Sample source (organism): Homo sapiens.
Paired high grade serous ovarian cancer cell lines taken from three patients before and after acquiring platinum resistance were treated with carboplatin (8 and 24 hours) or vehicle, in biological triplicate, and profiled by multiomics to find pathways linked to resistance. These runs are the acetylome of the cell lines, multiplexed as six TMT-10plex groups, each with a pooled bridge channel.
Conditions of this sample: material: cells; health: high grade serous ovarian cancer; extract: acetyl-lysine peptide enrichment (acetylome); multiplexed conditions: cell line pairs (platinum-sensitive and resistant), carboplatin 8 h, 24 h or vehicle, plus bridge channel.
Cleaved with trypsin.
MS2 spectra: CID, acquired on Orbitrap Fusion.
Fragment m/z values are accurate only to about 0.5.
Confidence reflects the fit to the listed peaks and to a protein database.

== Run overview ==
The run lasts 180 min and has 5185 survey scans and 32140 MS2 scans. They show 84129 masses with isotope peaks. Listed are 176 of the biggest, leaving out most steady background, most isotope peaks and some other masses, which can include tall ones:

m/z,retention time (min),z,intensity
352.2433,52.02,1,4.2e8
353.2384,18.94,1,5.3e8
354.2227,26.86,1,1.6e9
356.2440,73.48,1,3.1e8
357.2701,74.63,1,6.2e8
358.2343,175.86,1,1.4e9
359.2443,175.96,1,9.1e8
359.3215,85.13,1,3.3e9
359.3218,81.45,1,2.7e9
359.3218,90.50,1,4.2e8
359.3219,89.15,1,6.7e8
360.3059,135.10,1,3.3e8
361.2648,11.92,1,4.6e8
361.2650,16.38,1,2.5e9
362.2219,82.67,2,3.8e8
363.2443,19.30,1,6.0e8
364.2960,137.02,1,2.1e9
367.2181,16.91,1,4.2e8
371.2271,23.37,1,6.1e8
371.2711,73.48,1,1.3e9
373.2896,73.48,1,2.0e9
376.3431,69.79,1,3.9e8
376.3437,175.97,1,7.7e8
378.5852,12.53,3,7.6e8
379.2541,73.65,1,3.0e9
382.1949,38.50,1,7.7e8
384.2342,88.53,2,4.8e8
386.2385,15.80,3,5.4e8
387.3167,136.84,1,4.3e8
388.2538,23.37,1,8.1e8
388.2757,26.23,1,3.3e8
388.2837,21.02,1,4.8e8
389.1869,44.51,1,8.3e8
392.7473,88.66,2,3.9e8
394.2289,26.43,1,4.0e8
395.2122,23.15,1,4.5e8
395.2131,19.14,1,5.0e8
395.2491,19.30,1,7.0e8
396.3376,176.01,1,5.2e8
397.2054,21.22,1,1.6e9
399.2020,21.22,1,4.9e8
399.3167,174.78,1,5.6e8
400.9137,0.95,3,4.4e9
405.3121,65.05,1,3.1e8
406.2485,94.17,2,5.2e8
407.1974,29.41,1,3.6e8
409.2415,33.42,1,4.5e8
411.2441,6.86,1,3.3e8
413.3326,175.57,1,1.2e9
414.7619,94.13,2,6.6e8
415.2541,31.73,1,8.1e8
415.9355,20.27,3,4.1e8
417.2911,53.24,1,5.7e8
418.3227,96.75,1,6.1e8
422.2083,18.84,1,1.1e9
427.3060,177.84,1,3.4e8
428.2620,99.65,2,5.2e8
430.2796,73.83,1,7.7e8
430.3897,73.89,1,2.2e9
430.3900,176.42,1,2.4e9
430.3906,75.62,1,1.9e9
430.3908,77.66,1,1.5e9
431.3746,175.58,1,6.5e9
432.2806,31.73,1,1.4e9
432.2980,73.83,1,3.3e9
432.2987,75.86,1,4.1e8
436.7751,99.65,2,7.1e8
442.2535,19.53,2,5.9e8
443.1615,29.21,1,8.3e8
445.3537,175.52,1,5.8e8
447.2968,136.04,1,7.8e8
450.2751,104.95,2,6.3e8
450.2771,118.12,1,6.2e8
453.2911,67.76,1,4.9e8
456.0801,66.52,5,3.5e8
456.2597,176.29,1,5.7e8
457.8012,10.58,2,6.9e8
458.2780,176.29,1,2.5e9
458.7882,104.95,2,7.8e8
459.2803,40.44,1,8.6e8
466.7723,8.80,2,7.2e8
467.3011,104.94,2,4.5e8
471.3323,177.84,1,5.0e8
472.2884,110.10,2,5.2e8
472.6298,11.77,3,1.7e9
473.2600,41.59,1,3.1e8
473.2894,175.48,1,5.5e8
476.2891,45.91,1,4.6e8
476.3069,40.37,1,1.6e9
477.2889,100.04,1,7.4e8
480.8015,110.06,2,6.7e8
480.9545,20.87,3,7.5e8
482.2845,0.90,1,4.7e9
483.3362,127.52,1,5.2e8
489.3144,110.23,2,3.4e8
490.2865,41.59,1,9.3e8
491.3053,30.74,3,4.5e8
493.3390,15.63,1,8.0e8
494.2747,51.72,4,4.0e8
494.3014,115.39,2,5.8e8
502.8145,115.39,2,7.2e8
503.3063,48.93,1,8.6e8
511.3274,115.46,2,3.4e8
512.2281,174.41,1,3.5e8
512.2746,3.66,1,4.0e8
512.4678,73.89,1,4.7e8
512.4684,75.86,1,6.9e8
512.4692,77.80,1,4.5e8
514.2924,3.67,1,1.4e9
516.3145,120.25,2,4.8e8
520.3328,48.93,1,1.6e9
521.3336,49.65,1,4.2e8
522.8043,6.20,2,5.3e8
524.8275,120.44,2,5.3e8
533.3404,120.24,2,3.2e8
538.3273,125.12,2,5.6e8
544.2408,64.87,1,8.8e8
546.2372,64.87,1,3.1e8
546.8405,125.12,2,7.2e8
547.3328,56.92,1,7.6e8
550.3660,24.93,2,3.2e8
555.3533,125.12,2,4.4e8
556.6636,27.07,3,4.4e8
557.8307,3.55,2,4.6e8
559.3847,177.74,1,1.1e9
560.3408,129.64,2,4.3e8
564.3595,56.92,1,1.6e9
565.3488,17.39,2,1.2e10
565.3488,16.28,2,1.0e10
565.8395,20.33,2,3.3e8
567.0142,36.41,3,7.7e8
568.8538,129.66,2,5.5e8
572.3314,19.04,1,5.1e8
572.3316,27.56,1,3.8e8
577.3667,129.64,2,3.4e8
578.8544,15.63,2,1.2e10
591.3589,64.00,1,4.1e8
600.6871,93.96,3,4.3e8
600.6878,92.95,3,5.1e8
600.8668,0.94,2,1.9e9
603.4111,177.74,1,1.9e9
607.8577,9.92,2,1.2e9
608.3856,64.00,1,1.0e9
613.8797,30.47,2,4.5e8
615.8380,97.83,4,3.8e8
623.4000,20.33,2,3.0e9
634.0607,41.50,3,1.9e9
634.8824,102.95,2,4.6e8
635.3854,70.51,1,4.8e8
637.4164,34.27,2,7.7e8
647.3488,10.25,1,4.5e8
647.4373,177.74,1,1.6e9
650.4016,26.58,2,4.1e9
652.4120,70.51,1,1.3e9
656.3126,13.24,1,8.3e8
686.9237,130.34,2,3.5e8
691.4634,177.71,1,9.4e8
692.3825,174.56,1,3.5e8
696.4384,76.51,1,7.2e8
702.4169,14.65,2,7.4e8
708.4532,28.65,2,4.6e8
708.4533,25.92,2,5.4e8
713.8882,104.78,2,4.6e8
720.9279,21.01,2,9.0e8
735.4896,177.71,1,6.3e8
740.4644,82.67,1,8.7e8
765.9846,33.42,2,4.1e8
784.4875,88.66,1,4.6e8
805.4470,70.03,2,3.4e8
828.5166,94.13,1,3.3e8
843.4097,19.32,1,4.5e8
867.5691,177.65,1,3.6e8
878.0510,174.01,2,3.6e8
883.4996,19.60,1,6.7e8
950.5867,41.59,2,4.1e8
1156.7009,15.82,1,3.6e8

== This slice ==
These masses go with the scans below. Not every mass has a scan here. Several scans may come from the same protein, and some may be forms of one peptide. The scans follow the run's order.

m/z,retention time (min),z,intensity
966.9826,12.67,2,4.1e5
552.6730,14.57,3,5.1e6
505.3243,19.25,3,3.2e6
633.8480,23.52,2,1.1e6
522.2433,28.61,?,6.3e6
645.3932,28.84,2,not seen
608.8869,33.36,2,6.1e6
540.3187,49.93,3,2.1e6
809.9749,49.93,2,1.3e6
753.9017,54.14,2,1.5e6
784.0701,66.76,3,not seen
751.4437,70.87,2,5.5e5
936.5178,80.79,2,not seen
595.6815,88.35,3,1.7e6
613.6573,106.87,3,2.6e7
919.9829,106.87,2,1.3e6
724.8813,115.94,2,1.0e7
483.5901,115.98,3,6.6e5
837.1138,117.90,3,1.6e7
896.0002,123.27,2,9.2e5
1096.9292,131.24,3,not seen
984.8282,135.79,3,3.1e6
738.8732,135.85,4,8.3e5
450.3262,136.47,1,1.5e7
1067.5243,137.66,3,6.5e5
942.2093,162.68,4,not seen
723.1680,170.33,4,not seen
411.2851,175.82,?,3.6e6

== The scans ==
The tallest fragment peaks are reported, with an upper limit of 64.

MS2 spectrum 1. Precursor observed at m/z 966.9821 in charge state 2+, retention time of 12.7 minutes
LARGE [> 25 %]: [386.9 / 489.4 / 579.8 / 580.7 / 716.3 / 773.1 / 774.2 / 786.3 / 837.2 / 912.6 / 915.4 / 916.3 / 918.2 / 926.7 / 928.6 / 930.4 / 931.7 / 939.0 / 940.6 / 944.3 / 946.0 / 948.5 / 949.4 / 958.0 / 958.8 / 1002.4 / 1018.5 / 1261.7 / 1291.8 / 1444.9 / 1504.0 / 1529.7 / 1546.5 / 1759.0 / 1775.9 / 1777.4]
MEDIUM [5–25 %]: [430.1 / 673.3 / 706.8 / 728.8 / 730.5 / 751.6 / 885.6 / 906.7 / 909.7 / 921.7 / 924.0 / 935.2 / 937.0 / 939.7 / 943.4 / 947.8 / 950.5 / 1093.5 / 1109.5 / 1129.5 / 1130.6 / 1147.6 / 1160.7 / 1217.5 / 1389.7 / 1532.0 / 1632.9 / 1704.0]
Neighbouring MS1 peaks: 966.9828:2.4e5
Proposed sequence: (tmt)-AENQNESSQGK(ac)SIGGR
Posterior probability: 99%
Peaks accounted for:
489.4: y5
716.3: y7
931.7: y9
1018.5: y10
1147.6: y11
1261.7: y12
1389.7: y13
1504.0: y14
1632.9: y15
430.1: b2
786.3: b5
915.4: b6
1002.4: b7
1217.5: b9
1444.9: b11
1532.0: b12
1759.0: b15
1130.6: y11-17
958.0: precursor-18^2+
916.3: b6 iso1

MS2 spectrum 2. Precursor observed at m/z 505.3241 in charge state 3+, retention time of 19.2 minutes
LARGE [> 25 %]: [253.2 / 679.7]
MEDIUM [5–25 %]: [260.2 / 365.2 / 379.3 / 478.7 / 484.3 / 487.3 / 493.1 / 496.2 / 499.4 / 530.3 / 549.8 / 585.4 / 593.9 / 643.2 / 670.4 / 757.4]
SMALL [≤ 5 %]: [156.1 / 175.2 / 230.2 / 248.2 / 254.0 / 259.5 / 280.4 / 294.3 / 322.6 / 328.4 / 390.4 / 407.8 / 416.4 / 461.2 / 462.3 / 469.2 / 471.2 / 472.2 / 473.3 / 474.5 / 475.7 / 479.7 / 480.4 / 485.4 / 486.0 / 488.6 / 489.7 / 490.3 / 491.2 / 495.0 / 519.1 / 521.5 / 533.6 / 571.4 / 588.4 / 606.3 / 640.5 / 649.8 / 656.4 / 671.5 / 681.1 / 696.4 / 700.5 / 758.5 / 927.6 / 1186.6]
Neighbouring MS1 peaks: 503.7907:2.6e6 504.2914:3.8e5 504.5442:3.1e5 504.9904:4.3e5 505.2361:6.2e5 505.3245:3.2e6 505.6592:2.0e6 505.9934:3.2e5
Proposed sequence: (tmt)-K(tmt)K(ac)INAGINR
Posterior probability: 50%
Peaks accounted for:
175.2: y1
230.2: y4^2+
530.3: y5
322.6: y6^2+
927.6: y8
294.3: b1^2+
493.1: b4^2+
670.4: b8^2+
499.4: precursor-18^3+

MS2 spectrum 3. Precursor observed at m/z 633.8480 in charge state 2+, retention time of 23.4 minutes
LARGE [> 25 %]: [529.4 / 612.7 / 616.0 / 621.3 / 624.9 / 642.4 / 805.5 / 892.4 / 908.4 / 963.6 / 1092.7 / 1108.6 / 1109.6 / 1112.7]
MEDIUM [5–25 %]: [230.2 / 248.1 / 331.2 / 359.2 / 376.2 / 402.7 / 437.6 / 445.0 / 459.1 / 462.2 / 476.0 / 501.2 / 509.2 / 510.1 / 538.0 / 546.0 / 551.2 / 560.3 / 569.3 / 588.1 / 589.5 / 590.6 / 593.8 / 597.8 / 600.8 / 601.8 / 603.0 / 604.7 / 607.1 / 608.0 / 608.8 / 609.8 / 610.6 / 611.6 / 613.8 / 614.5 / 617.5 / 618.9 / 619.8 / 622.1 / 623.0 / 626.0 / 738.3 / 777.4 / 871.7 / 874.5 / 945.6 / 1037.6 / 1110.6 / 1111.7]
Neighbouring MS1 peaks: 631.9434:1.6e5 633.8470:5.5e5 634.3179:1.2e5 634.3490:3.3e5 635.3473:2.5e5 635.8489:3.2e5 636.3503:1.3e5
Proposed sequence: (tmt)-EK(ac)IYSAER
Posterior probability: 99%
Peaks accounted for:
462.2: y4
738.3: y6
908.4: y7
359.2: b1
529.4: b2
642.4: b3
805.5: b4
892.4: b5
963.6: b6
1092.7: b7
874.5: b5-18
945.6: b6-18
331.2: a1
614.5: a3
777.4: a4
624.9: precursor-18^2+

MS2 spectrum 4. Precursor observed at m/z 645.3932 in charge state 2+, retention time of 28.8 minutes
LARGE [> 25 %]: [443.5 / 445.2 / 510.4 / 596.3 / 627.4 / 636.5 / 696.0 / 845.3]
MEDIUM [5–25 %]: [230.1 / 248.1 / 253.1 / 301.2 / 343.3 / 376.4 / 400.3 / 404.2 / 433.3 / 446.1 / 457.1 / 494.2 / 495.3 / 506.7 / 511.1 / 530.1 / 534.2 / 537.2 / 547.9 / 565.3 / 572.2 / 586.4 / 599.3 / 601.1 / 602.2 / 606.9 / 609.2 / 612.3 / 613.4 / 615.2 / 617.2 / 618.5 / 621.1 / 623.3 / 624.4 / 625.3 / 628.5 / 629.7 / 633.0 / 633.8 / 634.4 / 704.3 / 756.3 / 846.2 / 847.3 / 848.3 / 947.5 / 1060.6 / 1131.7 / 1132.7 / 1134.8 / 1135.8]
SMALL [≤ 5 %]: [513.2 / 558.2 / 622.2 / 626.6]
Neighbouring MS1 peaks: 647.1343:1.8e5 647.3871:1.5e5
Proposed sequence: (tmt)-INEK(ac)TGK(tmt)
Posterior probability: 70%
Peaks accounted for:
376.4: y1
433.3: y2
534.2: y3
704.3: y4
947.5: y6
343.3: b1
457.1: b2
586.4: b3
756.3: b4
636.5: precursor-18^2+

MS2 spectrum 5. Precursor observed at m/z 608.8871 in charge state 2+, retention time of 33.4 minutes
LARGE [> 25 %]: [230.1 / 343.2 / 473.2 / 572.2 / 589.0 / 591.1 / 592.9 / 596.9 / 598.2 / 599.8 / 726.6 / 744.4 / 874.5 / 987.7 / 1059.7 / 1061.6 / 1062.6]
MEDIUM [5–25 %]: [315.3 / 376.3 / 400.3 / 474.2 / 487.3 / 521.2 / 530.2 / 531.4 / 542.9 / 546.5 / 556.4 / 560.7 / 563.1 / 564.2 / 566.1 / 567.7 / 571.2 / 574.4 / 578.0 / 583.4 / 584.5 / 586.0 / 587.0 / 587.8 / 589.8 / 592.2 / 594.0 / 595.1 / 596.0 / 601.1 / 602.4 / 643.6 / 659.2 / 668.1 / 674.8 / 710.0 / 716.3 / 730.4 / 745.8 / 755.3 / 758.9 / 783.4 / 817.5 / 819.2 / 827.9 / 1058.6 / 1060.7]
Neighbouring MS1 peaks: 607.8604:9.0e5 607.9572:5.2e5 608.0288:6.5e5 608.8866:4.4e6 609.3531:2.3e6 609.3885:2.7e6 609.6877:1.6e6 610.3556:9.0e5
Proposed sequence: (tmt)-LGSSK(ac)PK(tmt)
Posterior probability: 99%
Peaks accounted for:
376.3: y1
473.2: y2
730.4: y4
817.5: y5
874.5: y6
343.2: b1
400.3: b2
487.3: b3
574.4: b4
744.4: b5
556.4: b4-18
315.3: a1
599.8: precursor-18^2+
474.2: y2 iso1

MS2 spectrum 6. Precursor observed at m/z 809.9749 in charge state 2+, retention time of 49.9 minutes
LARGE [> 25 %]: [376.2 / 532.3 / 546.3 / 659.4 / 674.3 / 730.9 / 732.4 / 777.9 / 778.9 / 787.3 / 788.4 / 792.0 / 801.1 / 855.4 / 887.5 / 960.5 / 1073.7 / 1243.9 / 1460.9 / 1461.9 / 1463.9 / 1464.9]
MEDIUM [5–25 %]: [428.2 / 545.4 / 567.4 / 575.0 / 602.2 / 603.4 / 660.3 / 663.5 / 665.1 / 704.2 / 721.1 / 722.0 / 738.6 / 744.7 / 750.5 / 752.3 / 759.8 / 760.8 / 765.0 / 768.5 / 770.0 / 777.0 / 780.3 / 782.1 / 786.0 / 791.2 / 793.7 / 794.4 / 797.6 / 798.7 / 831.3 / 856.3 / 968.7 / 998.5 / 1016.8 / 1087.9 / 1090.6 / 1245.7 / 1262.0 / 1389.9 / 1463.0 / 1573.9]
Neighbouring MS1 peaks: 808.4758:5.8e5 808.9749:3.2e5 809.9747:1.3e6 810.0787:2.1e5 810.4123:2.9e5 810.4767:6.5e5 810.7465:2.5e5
Proposed sequence: (tmt)-GSGTAEVELK(ac)K(tmt)
Posterior probability: 99%
Peaks accounted for:
376.2: y1
546.3: y2
659.4: y3
887.5: y5
1245.7: y9
532.3: b4
603.4: b5
732.4: b6
831.3: b7
960.5: b8
998.5: y6-18
801.1: precursor-18^2+
660.3: y3 iso1

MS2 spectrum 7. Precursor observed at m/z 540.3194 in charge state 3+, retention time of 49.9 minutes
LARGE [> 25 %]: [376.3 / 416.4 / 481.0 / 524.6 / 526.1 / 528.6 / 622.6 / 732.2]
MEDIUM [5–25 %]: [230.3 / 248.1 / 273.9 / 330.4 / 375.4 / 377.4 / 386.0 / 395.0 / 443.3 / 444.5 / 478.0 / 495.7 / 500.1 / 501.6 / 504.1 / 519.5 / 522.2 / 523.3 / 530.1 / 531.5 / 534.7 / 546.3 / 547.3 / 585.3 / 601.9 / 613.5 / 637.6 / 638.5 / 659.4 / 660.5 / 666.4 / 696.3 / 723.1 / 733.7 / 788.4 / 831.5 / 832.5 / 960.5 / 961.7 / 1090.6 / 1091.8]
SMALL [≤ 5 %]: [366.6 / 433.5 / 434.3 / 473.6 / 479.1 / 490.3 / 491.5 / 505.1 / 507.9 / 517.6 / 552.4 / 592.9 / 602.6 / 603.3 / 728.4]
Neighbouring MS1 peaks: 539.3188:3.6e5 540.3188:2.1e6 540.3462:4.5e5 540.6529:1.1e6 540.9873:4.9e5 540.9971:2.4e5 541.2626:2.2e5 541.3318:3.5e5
The same neutral mass as scan 6, at another charge and at about the same time. The peaks in common include scan 6's b5, b6, b7, b8, y1, y2 and y3.
Proposed sequence: (tmt)-GSGTAEVELK(ac)K(tmt)
Posterior probability: 99%
Peaks accounted for:
376.3: y1
546.3: y2
659.4: y3
330.4: y3^2+
788.4: y4
395.0: y4^2+
444.5: y5^2+
603.3: b5
732.2: b6
831.5: b7
416.4: b7^2+
960.5: b8
481.0: b8^2+
622.6: b10^2+
585.3: b5-18
613.5: b10-18^2+
528.6: b9-18^2+ or y2-18
377.4: y1 iso1
660.5: y3 iso1
832.5: b7 iso1

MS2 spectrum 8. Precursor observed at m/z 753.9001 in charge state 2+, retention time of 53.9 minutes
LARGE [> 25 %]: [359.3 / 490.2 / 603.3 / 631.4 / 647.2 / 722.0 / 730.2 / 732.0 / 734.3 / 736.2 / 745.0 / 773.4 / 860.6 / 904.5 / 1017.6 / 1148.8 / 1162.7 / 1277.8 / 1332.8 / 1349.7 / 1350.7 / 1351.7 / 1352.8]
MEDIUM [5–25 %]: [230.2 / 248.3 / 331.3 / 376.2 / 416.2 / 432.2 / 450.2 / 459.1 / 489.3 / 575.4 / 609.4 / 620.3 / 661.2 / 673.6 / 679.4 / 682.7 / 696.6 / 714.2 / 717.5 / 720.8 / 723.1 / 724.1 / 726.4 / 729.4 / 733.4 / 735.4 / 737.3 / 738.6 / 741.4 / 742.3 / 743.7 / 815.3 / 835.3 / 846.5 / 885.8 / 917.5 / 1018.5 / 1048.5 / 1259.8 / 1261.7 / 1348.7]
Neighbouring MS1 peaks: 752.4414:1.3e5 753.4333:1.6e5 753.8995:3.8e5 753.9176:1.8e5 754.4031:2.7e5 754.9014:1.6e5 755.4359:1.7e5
Proposed sequence: (tmt)-EMIK(ac)SGMNVAR
Posterior probability: 99%
Peaks accounted for:
459.1: y4
647.2: y6
734.3: y7
904.5: y8
1017.6: y9
1148.8: y10
359.3: b1
490.2: b2
603.3: b3
773.4: b4
860.6: b5
917.5: b6
1048.5: b7
1162.7: b8
1261.7: b9
631.4: b9^2+
1332.8: b10
717.5: y7-17
331.3: a1
575.4: a3
745.0: precursor-18^2+
735.4: y7 iso1
1018.5: y9 iso1

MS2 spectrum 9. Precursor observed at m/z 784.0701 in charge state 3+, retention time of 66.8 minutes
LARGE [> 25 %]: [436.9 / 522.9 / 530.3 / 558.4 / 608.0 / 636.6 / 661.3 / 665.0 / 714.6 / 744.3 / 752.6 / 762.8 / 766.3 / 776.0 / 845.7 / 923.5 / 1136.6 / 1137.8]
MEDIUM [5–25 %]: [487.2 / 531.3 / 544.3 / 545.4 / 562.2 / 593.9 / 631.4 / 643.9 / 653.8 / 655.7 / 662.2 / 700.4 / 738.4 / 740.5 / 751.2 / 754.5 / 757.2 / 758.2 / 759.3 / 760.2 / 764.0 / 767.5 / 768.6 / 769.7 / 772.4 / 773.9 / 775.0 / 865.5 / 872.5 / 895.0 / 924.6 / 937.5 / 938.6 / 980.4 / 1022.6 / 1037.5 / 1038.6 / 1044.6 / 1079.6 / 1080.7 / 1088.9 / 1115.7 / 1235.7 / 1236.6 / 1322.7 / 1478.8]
Proposed sequence: (tmt)-RGTGGVDTAAVGGVFDVSNADR
Posterior probability: 99%
Peaks accounted for:
562.2: y5
661.3: y6
923.5: y8
1079.6: y10
1136.6: y11
1235.7: y12
653.8: y13^2+
1478.8: y15
872.5: b7
436.9: b7^2+
1044.6: b9
522.9: b9^2+
1115.7: b10
558.4: b10^2+
608.0: b11^2+
636.6: b12^2+
665.0: b13^2+
714.6: b14^2+
845.7: b16^2+
1088.9: b21^2+
544.3: b3 or y5-18
895.0: b17^2+ or y19-18^2+
924.6: y8 iso1
1080.7: y10 iso1
1137.8: y11 iso1
1236.6: y12 iso1

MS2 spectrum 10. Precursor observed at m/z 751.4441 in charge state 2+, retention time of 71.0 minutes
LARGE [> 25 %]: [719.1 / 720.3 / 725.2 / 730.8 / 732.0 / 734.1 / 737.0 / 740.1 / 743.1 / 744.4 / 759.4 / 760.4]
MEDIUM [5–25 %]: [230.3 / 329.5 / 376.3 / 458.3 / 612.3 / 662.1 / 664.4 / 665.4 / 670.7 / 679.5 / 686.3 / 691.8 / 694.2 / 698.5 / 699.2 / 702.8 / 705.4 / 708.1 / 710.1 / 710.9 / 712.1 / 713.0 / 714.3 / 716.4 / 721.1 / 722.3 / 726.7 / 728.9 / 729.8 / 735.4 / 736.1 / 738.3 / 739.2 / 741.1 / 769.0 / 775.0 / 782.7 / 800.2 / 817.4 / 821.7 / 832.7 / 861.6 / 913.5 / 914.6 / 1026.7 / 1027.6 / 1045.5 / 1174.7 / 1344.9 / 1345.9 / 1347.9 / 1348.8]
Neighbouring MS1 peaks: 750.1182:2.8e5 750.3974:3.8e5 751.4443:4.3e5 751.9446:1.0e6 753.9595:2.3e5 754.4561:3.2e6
Proposed sequence: (tmt)-VEK(ac)DGLILTSR
Posterior probability: 98%
Peaks accounted for:
759.4: y7
329.5: b1
458.3: b2
800.2: b5
913.5: b6
1026.7: b7
1027.6: y9-17
725.2: b4-18

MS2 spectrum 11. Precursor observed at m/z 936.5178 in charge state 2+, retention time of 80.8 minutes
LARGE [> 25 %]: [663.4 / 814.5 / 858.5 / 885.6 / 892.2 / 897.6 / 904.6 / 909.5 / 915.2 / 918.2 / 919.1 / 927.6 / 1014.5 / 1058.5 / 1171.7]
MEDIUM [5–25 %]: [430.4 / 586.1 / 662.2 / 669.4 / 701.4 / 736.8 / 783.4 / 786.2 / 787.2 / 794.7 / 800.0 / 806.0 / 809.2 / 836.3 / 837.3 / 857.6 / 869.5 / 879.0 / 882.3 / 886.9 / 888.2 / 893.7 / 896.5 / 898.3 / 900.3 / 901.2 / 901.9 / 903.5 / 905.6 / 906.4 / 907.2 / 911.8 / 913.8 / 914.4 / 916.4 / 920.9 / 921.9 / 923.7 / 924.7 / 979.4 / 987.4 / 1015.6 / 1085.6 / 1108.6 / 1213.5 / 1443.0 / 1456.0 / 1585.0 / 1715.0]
Proposed sequence: (tmt)-AETK(ac)LAEAQIEELR
Posterior probability: 99%
Peaks accounted for:
858.5: y7
987.4: y8
1058.5: y9
1171.7: y10
1443.0: y12
430.4: b2
701.4: b4
814.5: b5
885.6: b6
1014.5: b7
1085.6: b8
1456.0: b11
1585.0: b12
857.6: a6
927.6: precursor-18^2+
1015.6: b7 iso1

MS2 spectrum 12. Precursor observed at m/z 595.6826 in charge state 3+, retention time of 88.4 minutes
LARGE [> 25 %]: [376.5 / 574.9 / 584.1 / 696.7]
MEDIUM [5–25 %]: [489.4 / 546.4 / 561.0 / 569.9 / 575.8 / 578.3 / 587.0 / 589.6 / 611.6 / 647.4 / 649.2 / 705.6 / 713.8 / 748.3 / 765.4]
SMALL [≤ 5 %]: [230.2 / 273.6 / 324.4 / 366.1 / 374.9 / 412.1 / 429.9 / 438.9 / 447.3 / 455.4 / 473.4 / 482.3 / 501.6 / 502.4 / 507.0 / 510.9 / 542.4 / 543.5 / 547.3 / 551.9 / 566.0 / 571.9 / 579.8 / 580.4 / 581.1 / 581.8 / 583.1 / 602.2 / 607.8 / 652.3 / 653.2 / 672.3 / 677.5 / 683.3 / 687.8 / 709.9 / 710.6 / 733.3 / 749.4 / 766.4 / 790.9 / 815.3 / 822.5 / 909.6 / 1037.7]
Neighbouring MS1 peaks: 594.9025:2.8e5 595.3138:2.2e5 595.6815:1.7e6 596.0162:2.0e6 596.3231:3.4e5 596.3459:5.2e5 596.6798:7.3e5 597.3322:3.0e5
Proposed sequence: (tmt)-FGFAIGSQTTK(ac)K(tmt)
Posterior probability: 99%
Peaks accounted for:
376.5: y1
546.4: y2
647.4: y3
652.3: b4
765.4: b5
822.5: b6
909.6: b7
1037.7: b8
569.9: b9^2+
705.6: b11^2+
561.0: b9-18^2+
611.6: b10-18^2+
547.3: y2 iso1
653.2: b4 iso1
766.4: b5 iso1

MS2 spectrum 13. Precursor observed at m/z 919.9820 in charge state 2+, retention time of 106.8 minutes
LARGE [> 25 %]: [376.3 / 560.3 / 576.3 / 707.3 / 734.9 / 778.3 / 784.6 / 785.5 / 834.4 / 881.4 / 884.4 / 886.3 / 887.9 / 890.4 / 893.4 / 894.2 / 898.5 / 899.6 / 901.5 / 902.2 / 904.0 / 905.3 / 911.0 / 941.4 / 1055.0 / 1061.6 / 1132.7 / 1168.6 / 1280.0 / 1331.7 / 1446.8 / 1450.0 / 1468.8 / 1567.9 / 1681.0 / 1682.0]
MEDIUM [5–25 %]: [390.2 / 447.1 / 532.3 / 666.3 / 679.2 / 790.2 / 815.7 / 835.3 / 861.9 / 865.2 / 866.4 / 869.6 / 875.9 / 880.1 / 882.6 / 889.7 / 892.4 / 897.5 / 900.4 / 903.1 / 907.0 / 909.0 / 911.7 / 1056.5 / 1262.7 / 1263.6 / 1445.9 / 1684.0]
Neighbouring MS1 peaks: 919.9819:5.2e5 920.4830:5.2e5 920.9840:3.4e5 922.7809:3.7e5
Proposed sequence: (tmt)-C(cam)GIFAYLNYHVPR
Posterior probability: 99%
Peaks accounted for:
785.5: y6
898.5: y7
1061.6: y8
1132.7: y9
1280.0: y10
1450.0: y12
390.2: b1
447.1: b2
560.3: b3
707.3: b4
778.3: b5
941.4: b6
1168.6: b8
1331.7: b9
1468.8: b10
734.9: b10^2+
1567.9: b11
784.6: b11^2+
881.4: y7-17
1262.7: y10-17
532.3: a3
911.0: precursor-18^2+
899.6: y7 iso1
1263.6: y10-17 iso1

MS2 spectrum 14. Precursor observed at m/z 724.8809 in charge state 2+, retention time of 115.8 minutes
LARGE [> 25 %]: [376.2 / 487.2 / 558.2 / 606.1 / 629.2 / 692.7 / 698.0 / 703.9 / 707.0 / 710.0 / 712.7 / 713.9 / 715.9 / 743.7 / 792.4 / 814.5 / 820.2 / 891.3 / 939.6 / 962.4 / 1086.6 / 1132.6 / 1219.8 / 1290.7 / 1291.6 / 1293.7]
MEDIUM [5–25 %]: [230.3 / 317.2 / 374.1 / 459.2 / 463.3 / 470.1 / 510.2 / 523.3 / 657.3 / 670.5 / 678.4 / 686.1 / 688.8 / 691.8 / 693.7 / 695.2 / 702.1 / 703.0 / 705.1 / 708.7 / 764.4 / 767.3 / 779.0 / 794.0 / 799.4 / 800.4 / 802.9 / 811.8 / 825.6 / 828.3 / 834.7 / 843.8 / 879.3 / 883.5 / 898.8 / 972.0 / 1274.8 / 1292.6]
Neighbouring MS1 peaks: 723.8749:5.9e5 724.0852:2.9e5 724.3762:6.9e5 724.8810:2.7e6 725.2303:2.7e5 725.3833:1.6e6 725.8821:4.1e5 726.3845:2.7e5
Proposed sequence: (tmt)-SGLAAYFFMGR
Posterior probability: 99%
Peaks accounted for:
510.2: y4
657.3: y5
820.2: y6
891.3: y7
962.4: y8
1132.6: y10
317.2: b1
374.1: b2
487.2: b3
558.2: b4
629.2: b5
792.4: b6
939.6: b7
1086.6: b8
1274.8: b10
459.2: a3
715.9: precursor-18^2+

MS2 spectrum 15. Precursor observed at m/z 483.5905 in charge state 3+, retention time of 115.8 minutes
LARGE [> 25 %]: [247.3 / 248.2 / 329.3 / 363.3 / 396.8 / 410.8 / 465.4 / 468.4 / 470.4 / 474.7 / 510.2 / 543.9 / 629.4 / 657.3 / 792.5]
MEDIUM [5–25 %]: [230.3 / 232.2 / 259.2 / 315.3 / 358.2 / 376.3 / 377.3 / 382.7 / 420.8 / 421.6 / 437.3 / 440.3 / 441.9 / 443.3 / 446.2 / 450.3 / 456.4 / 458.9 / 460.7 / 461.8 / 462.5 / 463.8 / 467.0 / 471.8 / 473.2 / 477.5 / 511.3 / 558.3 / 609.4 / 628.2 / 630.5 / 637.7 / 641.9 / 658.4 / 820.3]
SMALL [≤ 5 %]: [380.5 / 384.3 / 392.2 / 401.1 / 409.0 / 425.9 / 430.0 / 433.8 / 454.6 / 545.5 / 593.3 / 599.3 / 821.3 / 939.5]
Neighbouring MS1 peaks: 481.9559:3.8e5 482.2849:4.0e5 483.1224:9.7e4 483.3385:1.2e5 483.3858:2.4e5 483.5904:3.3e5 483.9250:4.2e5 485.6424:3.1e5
The same neutral mass as scan 14, at another charge and at about the same time. Shared peaks include scan 14's b4, b5, b6, b7, y4, y5 and y6.
Proposed sequence: (tmt)-SGLAAYFFMGR
Posterior probability: 99%
Peaks accounted for:
232.2: y2
363.3: y3
510.2: y4
657.3: y5
329.3: y5^2+
820.3: y6
410.8: y6^2+
446.2: y7^2+
558.3: b4
629.4: b5
315.3: b5^2+
792.5: b6
396.8: b6^2+
939.5: b7
470.4: b7^2+
543.9: b8^2+
609.4: b9^2+
511.3: y4 iso1
630.5: b5 iso1
658.4: y5 iso1
821.3: y6 iso1

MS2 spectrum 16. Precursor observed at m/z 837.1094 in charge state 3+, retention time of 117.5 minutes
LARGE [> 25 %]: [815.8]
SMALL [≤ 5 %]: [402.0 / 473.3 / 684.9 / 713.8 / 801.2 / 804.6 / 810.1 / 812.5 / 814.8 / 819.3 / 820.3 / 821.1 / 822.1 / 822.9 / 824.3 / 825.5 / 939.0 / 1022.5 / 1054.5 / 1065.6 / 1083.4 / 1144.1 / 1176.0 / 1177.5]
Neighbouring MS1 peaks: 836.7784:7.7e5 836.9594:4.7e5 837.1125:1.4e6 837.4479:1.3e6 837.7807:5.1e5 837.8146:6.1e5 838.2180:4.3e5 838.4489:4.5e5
Proposed sequence: no peptide assigned

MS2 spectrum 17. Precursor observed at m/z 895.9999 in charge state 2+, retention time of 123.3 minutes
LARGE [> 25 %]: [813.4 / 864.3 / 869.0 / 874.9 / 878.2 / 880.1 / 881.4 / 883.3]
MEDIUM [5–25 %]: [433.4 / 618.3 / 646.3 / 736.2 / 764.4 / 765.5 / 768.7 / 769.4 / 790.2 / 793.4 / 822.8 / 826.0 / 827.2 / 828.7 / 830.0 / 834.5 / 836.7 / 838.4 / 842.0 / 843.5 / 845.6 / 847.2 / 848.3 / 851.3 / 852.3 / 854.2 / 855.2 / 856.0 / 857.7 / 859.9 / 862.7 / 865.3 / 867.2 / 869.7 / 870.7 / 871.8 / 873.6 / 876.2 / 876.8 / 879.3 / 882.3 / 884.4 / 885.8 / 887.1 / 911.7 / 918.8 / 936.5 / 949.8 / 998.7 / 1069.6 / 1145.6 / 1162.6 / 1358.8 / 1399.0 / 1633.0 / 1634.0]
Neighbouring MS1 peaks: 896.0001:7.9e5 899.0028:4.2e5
Proposed sequence: (tmt)-YGPVFSFTMVGK(tmt)
Posterior probability: 90%
Peaks accounted for:
433.4: y2
764.4: y5
911.7: y6
998.7: y7
1145.6: y8
1399.0: y11
646.3: b4
793.4: b5
1358.8: b10
862.7: b6-18
618.3: a4
887.1: precursor-18^2+

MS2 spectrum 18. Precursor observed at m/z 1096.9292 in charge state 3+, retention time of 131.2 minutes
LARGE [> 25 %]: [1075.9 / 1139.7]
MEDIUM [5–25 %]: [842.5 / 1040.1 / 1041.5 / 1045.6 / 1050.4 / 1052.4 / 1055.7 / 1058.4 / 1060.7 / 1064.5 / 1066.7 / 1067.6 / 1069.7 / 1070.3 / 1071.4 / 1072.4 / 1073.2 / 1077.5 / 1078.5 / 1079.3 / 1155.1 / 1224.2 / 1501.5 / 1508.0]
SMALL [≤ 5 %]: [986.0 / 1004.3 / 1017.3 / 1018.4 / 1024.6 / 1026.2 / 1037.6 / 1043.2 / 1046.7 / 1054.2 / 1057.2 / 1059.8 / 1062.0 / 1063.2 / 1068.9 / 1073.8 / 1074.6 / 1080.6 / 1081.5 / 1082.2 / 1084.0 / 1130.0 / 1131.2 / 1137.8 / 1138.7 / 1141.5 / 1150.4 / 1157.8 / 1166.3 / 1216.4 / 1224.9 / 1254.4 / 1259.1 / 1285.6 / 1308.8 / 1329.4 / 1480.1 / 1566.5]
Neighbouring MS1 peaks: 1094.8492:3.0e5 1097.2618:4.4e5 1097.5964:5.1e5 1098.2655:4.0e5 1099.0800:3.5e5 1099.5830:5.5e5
Proposed sequence: (tmt)-TATESFASDPILYRPVAVALDTK(ac)GPEIR
Posterior probability: 90%
Peaks accounted for:
842.5: y7
1070.3: y9
1508.0: y14
1075.9: y19^2+
1024.6: b8
1139.7: b9
1224.2: b21^2+
1066.7: y19-18^2+

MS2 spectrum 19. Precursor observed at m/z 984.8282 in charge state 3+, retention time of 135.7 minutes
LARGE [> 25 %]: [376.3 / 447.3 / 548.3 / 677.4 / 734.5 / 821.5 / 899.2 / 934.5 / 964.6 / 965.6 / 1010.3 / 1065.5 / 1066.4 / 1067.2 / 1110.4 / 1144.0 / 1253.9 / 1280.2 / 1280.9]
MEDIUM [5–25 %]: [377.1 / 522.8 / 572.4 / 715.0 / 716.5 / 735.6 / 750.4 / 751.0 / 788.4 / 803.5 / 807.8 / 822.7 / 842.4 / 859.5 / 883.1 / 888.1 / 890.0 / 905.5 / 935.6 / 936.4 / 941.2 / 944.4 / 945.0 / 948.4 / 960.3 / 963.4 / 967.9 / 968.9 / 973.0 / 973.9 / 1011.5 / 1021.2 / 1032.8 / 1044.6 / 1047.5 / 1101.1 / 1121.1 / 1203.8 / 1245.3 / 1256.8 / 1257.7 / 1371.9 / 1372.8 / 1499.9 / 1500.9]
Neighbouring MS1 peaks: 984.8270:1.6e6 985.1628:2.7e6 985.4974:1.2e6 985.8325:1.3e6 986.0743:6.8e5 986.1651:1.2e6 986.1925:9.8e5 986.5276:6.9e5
Proposed sequence: (tmt)-AEGSDVANAVLDGADC(cam)IMLSGETAK(tmt)
Posterior probability: 99%
Peaks accounted for:
376.3: y1
447.3: y2
548.3: y3
677.4: y4
734.5: y5
821.5: y6
934.5: y7
1065.5: y8
905.5: y15^2+
788.4: b6
859.5: b7
1044.6: b9
1256.8: b11
715.0: b13^2+
1499.9: b14
750.4: b14^2+
807.8: b15^2+
888.1: b16^2+
944.4: b17^2+
1010.3: b18^2+
1066.4: b19^2+
1110.4: b20^2+
803.5: y6-18
1101.1: b20-18^2+
1280.2: b24-18^2+
1047.5: y18^2+ or y8-18
1253.9: b23^2+ or y23-17^2+
377.1: y1 iso1
735.6: y5 iso1
822.7: y6 iso1
935.6: y7 iso1
1257.7: b11 iso1
1500.9: b14 iso1

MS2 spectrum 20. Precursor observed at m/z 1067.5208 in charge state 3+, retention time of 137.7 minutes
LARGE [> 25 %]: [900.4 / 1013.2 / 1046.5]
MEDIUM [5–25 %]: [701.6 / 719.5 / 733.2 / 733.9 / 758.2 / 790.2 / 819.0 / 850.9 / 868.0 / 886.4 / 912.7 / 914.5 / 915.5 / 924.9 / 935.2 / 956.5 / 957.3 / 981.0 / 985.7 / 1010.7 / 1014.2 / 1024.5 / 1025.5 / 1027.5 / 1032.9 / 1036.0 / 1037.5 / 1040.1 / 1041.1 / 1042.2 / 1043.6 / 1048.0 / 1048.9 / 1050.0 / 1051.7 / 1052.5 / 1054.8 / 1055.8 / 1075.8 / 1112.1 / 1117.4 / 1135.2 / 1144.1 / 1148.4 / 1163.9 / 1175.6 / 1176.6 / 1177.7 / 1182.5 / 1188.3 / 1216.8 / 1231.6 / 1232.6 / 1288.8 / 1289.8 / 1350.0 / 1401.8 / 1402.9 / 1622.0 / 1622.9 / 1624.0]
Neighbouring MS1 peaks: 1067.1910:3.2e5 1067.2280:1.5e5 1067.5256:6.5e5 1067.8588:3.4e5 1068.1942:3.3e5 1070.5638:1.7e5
Proposed sequence: (tmt)-DYEFM(ox)WN(deam)PHLGYILTC(cam)PSNLGTGLR
Posterior probability: 50%
Next best: (tmt)-DYEFM(ox)WNPHLGYILTC(cam)PSN(deam)LGTGLR (prob. 5%)
Peaks accounted for, taking the likeliest candidate:
914.5: y9
1175.6: y11
1288.8: y12
1401.8: y13
701.6: y13^2+
1622.0: y15
868.0: y16^2+
1232.6: b7
733.9: b9^2+
819.0: b11^2+
900.4: b12^2+
957.3: b13^2+
1144.1: b16^2+
1350.0: b20^2+
1176.6: y11 iso1

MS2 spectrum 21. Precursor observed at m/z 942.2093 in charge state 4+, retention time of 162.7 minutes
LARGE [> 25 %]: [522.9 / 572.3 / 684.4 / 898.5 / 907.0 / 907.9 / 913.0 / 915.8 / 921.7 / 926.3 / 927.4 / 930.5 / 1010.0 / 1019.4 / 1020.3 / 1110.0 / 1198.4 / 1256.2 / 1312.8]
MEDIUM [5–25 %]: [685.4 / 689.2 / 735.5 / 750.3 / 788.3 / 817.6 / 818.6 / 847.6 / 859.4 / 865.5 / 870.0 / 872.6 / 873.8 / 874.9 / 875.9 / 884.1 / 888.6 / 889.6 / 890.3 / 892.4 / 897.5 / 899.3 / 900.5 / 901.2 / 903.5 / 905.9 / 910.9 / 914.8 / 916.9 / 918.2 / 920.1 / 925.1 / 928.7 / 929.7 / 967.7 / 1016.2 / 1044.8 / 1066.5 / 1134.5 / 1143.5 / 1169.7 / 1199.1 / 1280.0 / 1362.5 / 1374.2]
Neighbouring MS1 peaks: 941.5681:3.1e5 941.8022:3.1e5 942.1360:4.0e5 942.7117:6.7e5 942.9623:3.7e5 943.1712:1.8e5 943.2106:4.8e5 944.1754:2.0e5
Compared with scan 19, the neutral mass is about 813.35 Da heavier. The peaks in common include that scan's b6, b7, b18^2+, b19^2+ and b20^2+.
Proposed sequence: (tmt)-AEGSDVANAVLDGADC(cam)IMLSGETAK(ac)GDYPLEAVR
Posterior probability: 90%
Peaks accounted for:
684.4: y6
847.6: y7
1019.4: y9
1134.5: y20^2+
1169.7: y21^2+
1198.4: y22^2+
689.2: b5
788.3: b6
859.4: b7
1143.5: b10
1010.0: b18^2+
1066.5: b19^2+
1110.0: b20^2+
1374.2: b25^2+
685.4: y6 iso1

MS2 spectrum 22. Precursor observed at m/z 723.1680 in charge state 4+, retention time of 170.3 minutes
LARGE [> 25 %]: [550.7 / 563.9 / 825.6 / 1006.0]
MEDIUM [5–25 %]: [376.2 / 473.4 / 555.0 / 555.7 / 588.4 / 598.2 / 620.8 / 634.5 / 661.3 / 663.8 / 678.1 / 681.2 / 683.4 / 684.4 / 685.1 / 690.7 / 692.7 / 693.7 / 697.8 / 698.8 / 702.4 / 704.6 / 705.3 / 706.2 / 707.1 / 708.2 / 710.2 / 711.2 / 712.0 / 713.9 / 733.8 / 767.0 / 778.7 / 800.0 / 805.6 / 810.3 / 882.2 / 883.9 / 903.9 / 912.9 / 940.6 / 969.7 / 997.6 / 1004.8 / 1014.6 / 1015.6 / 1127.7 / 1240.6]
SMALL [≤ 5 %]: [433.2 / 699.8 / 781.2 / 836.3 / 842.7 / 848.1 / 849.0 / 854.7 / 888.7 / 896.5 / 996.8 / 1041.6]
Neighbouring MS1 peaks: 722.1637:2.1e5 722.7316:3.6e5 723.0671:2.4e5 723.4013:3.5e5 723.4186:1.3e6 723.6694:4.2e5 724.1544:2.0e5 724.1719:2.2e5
Proposed sequence: (tmt)-VLLDDDNLLPLLHLTIEYHGK(tmt)
Posterior probability: 99%
Peaks accounted for:
376.2: y1
433.2: y2
663.8: y9^2+
825.6: y12^2+
550.7: y12^3+
882.2: y13^2+
588.4: y13^3+
1127.7: b8
1240.6: b9
1006.0: b16-18^2+ or b16-17^2+
1014.6: b7 or b16^2+

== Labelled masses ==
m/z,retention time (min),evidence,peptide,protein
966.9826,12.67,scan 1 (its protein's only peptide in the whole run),(tmt)-AENQNESSQGK(ac)SIGGR,TLK1 (rests on one peptide)
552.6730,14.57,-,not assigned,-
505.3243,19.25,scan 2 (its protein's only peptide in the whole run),(tmt)-K(tmt)K(ac)INAGINR (only a guess),"USF3, if the peptide is right (rests on one peptide)"
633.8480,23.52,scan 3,(tmt)-EK(ac)IYSAER,TXNRD1
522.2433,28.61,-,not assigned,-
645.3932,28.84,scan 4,(tmt)-INEK(ac)TGK(tmt) (uncertain),"TXNRD1, if the peptide is right"
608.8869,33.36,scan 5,(tmt)-LGSSK(ac)PK(tmt),PCNP
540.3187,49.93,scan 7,(tmt)-GSGTAEVELK(ac)K(tmt),PKM
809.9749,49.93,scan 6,(tmt)-GSGTAEVELK(ac)K(tmt),PKM
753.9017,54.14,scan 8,(tmt)-EMIK(ac)SGMNVAR,PKM
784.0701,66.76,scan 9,(tmt)-RGTGGVDTAAVGGVFDVSNADR,CKB
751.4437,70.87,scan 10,(tmt)-VEK(ac)DGLILTSR,PARK7
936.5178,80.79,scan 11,(tmt)-AETK(ac)LAEAQIEELR,DIABLO
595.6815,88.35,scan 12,(tmt)-FGFAIGSQTTK(ac)K(tmt),PCNP
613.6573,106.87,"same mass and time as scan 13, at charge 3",(tmt)-C(cam)GIFAYLNYHVPR,GFPT1
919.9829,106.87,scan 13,(tmt)-C(cam)GIFAYLNYHVPR,GFPT1
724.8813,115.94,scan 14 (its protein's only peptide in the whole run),(tmt)-SGLAAYFFMGR,CMTM6 (rests on one peptide)
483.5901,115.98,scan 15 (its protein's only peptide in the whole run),(tmt)-SGLAAYFFMGR,CMTM6 (rests on one peptide)
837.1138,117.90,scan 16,not assigned,-
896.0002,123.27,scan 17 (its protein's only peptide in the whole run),(tmt)-YGPVFSFTMVGK(tmt),CYP51A1 (rests on one peptide)
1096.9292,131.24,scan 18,(tmt)-TATESFASDPILYRPVAVALDTK(ac)GPEIR,PKM
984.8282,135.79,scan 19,(tmt)-AEGSDVANAVLDGADC(cam)IMLSGETAK(tmt),PKM
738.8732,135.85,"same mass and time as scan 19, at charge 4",(tmt)-AEGSDVANAVLDGADC(cam)IMLSGETAK(tmt),PKM
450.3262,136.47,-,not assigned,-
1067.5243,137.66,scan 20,(tmt)-DYEFM(ox)WN(deam)PHLGYILTC(cam)PSNLGTGLR (uncertain),"CKB, if the peptide is right"
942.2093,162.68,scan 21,(tmt)-AEGSDVANAVLDGADC(cam)IMLSGETAK(ac)GDYPLEAVR,PKM
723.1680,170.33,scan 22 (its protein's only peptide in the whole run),(tmt)-VLLDDDNLLPLLHLTIEYHGK(tmt),TUBGCP4 (rests on one peptide)
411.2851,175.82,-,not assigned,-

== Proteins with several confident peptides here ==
- Scans 5 and 12: 2 peptides of PEST proteolytic signal-containing nuclear protein (PCNP, Q8WW12). These scans cover residues 71-82 and 90-96 of its 178 residues.
- Scans 6, 7, 8, 18, 19 and 21: 5 peptides of Pyruvate kinase PKM (PKM, P14618). These scans cover residues 63-73, 93-120, 126-136 and 343-376 of its 531 residues.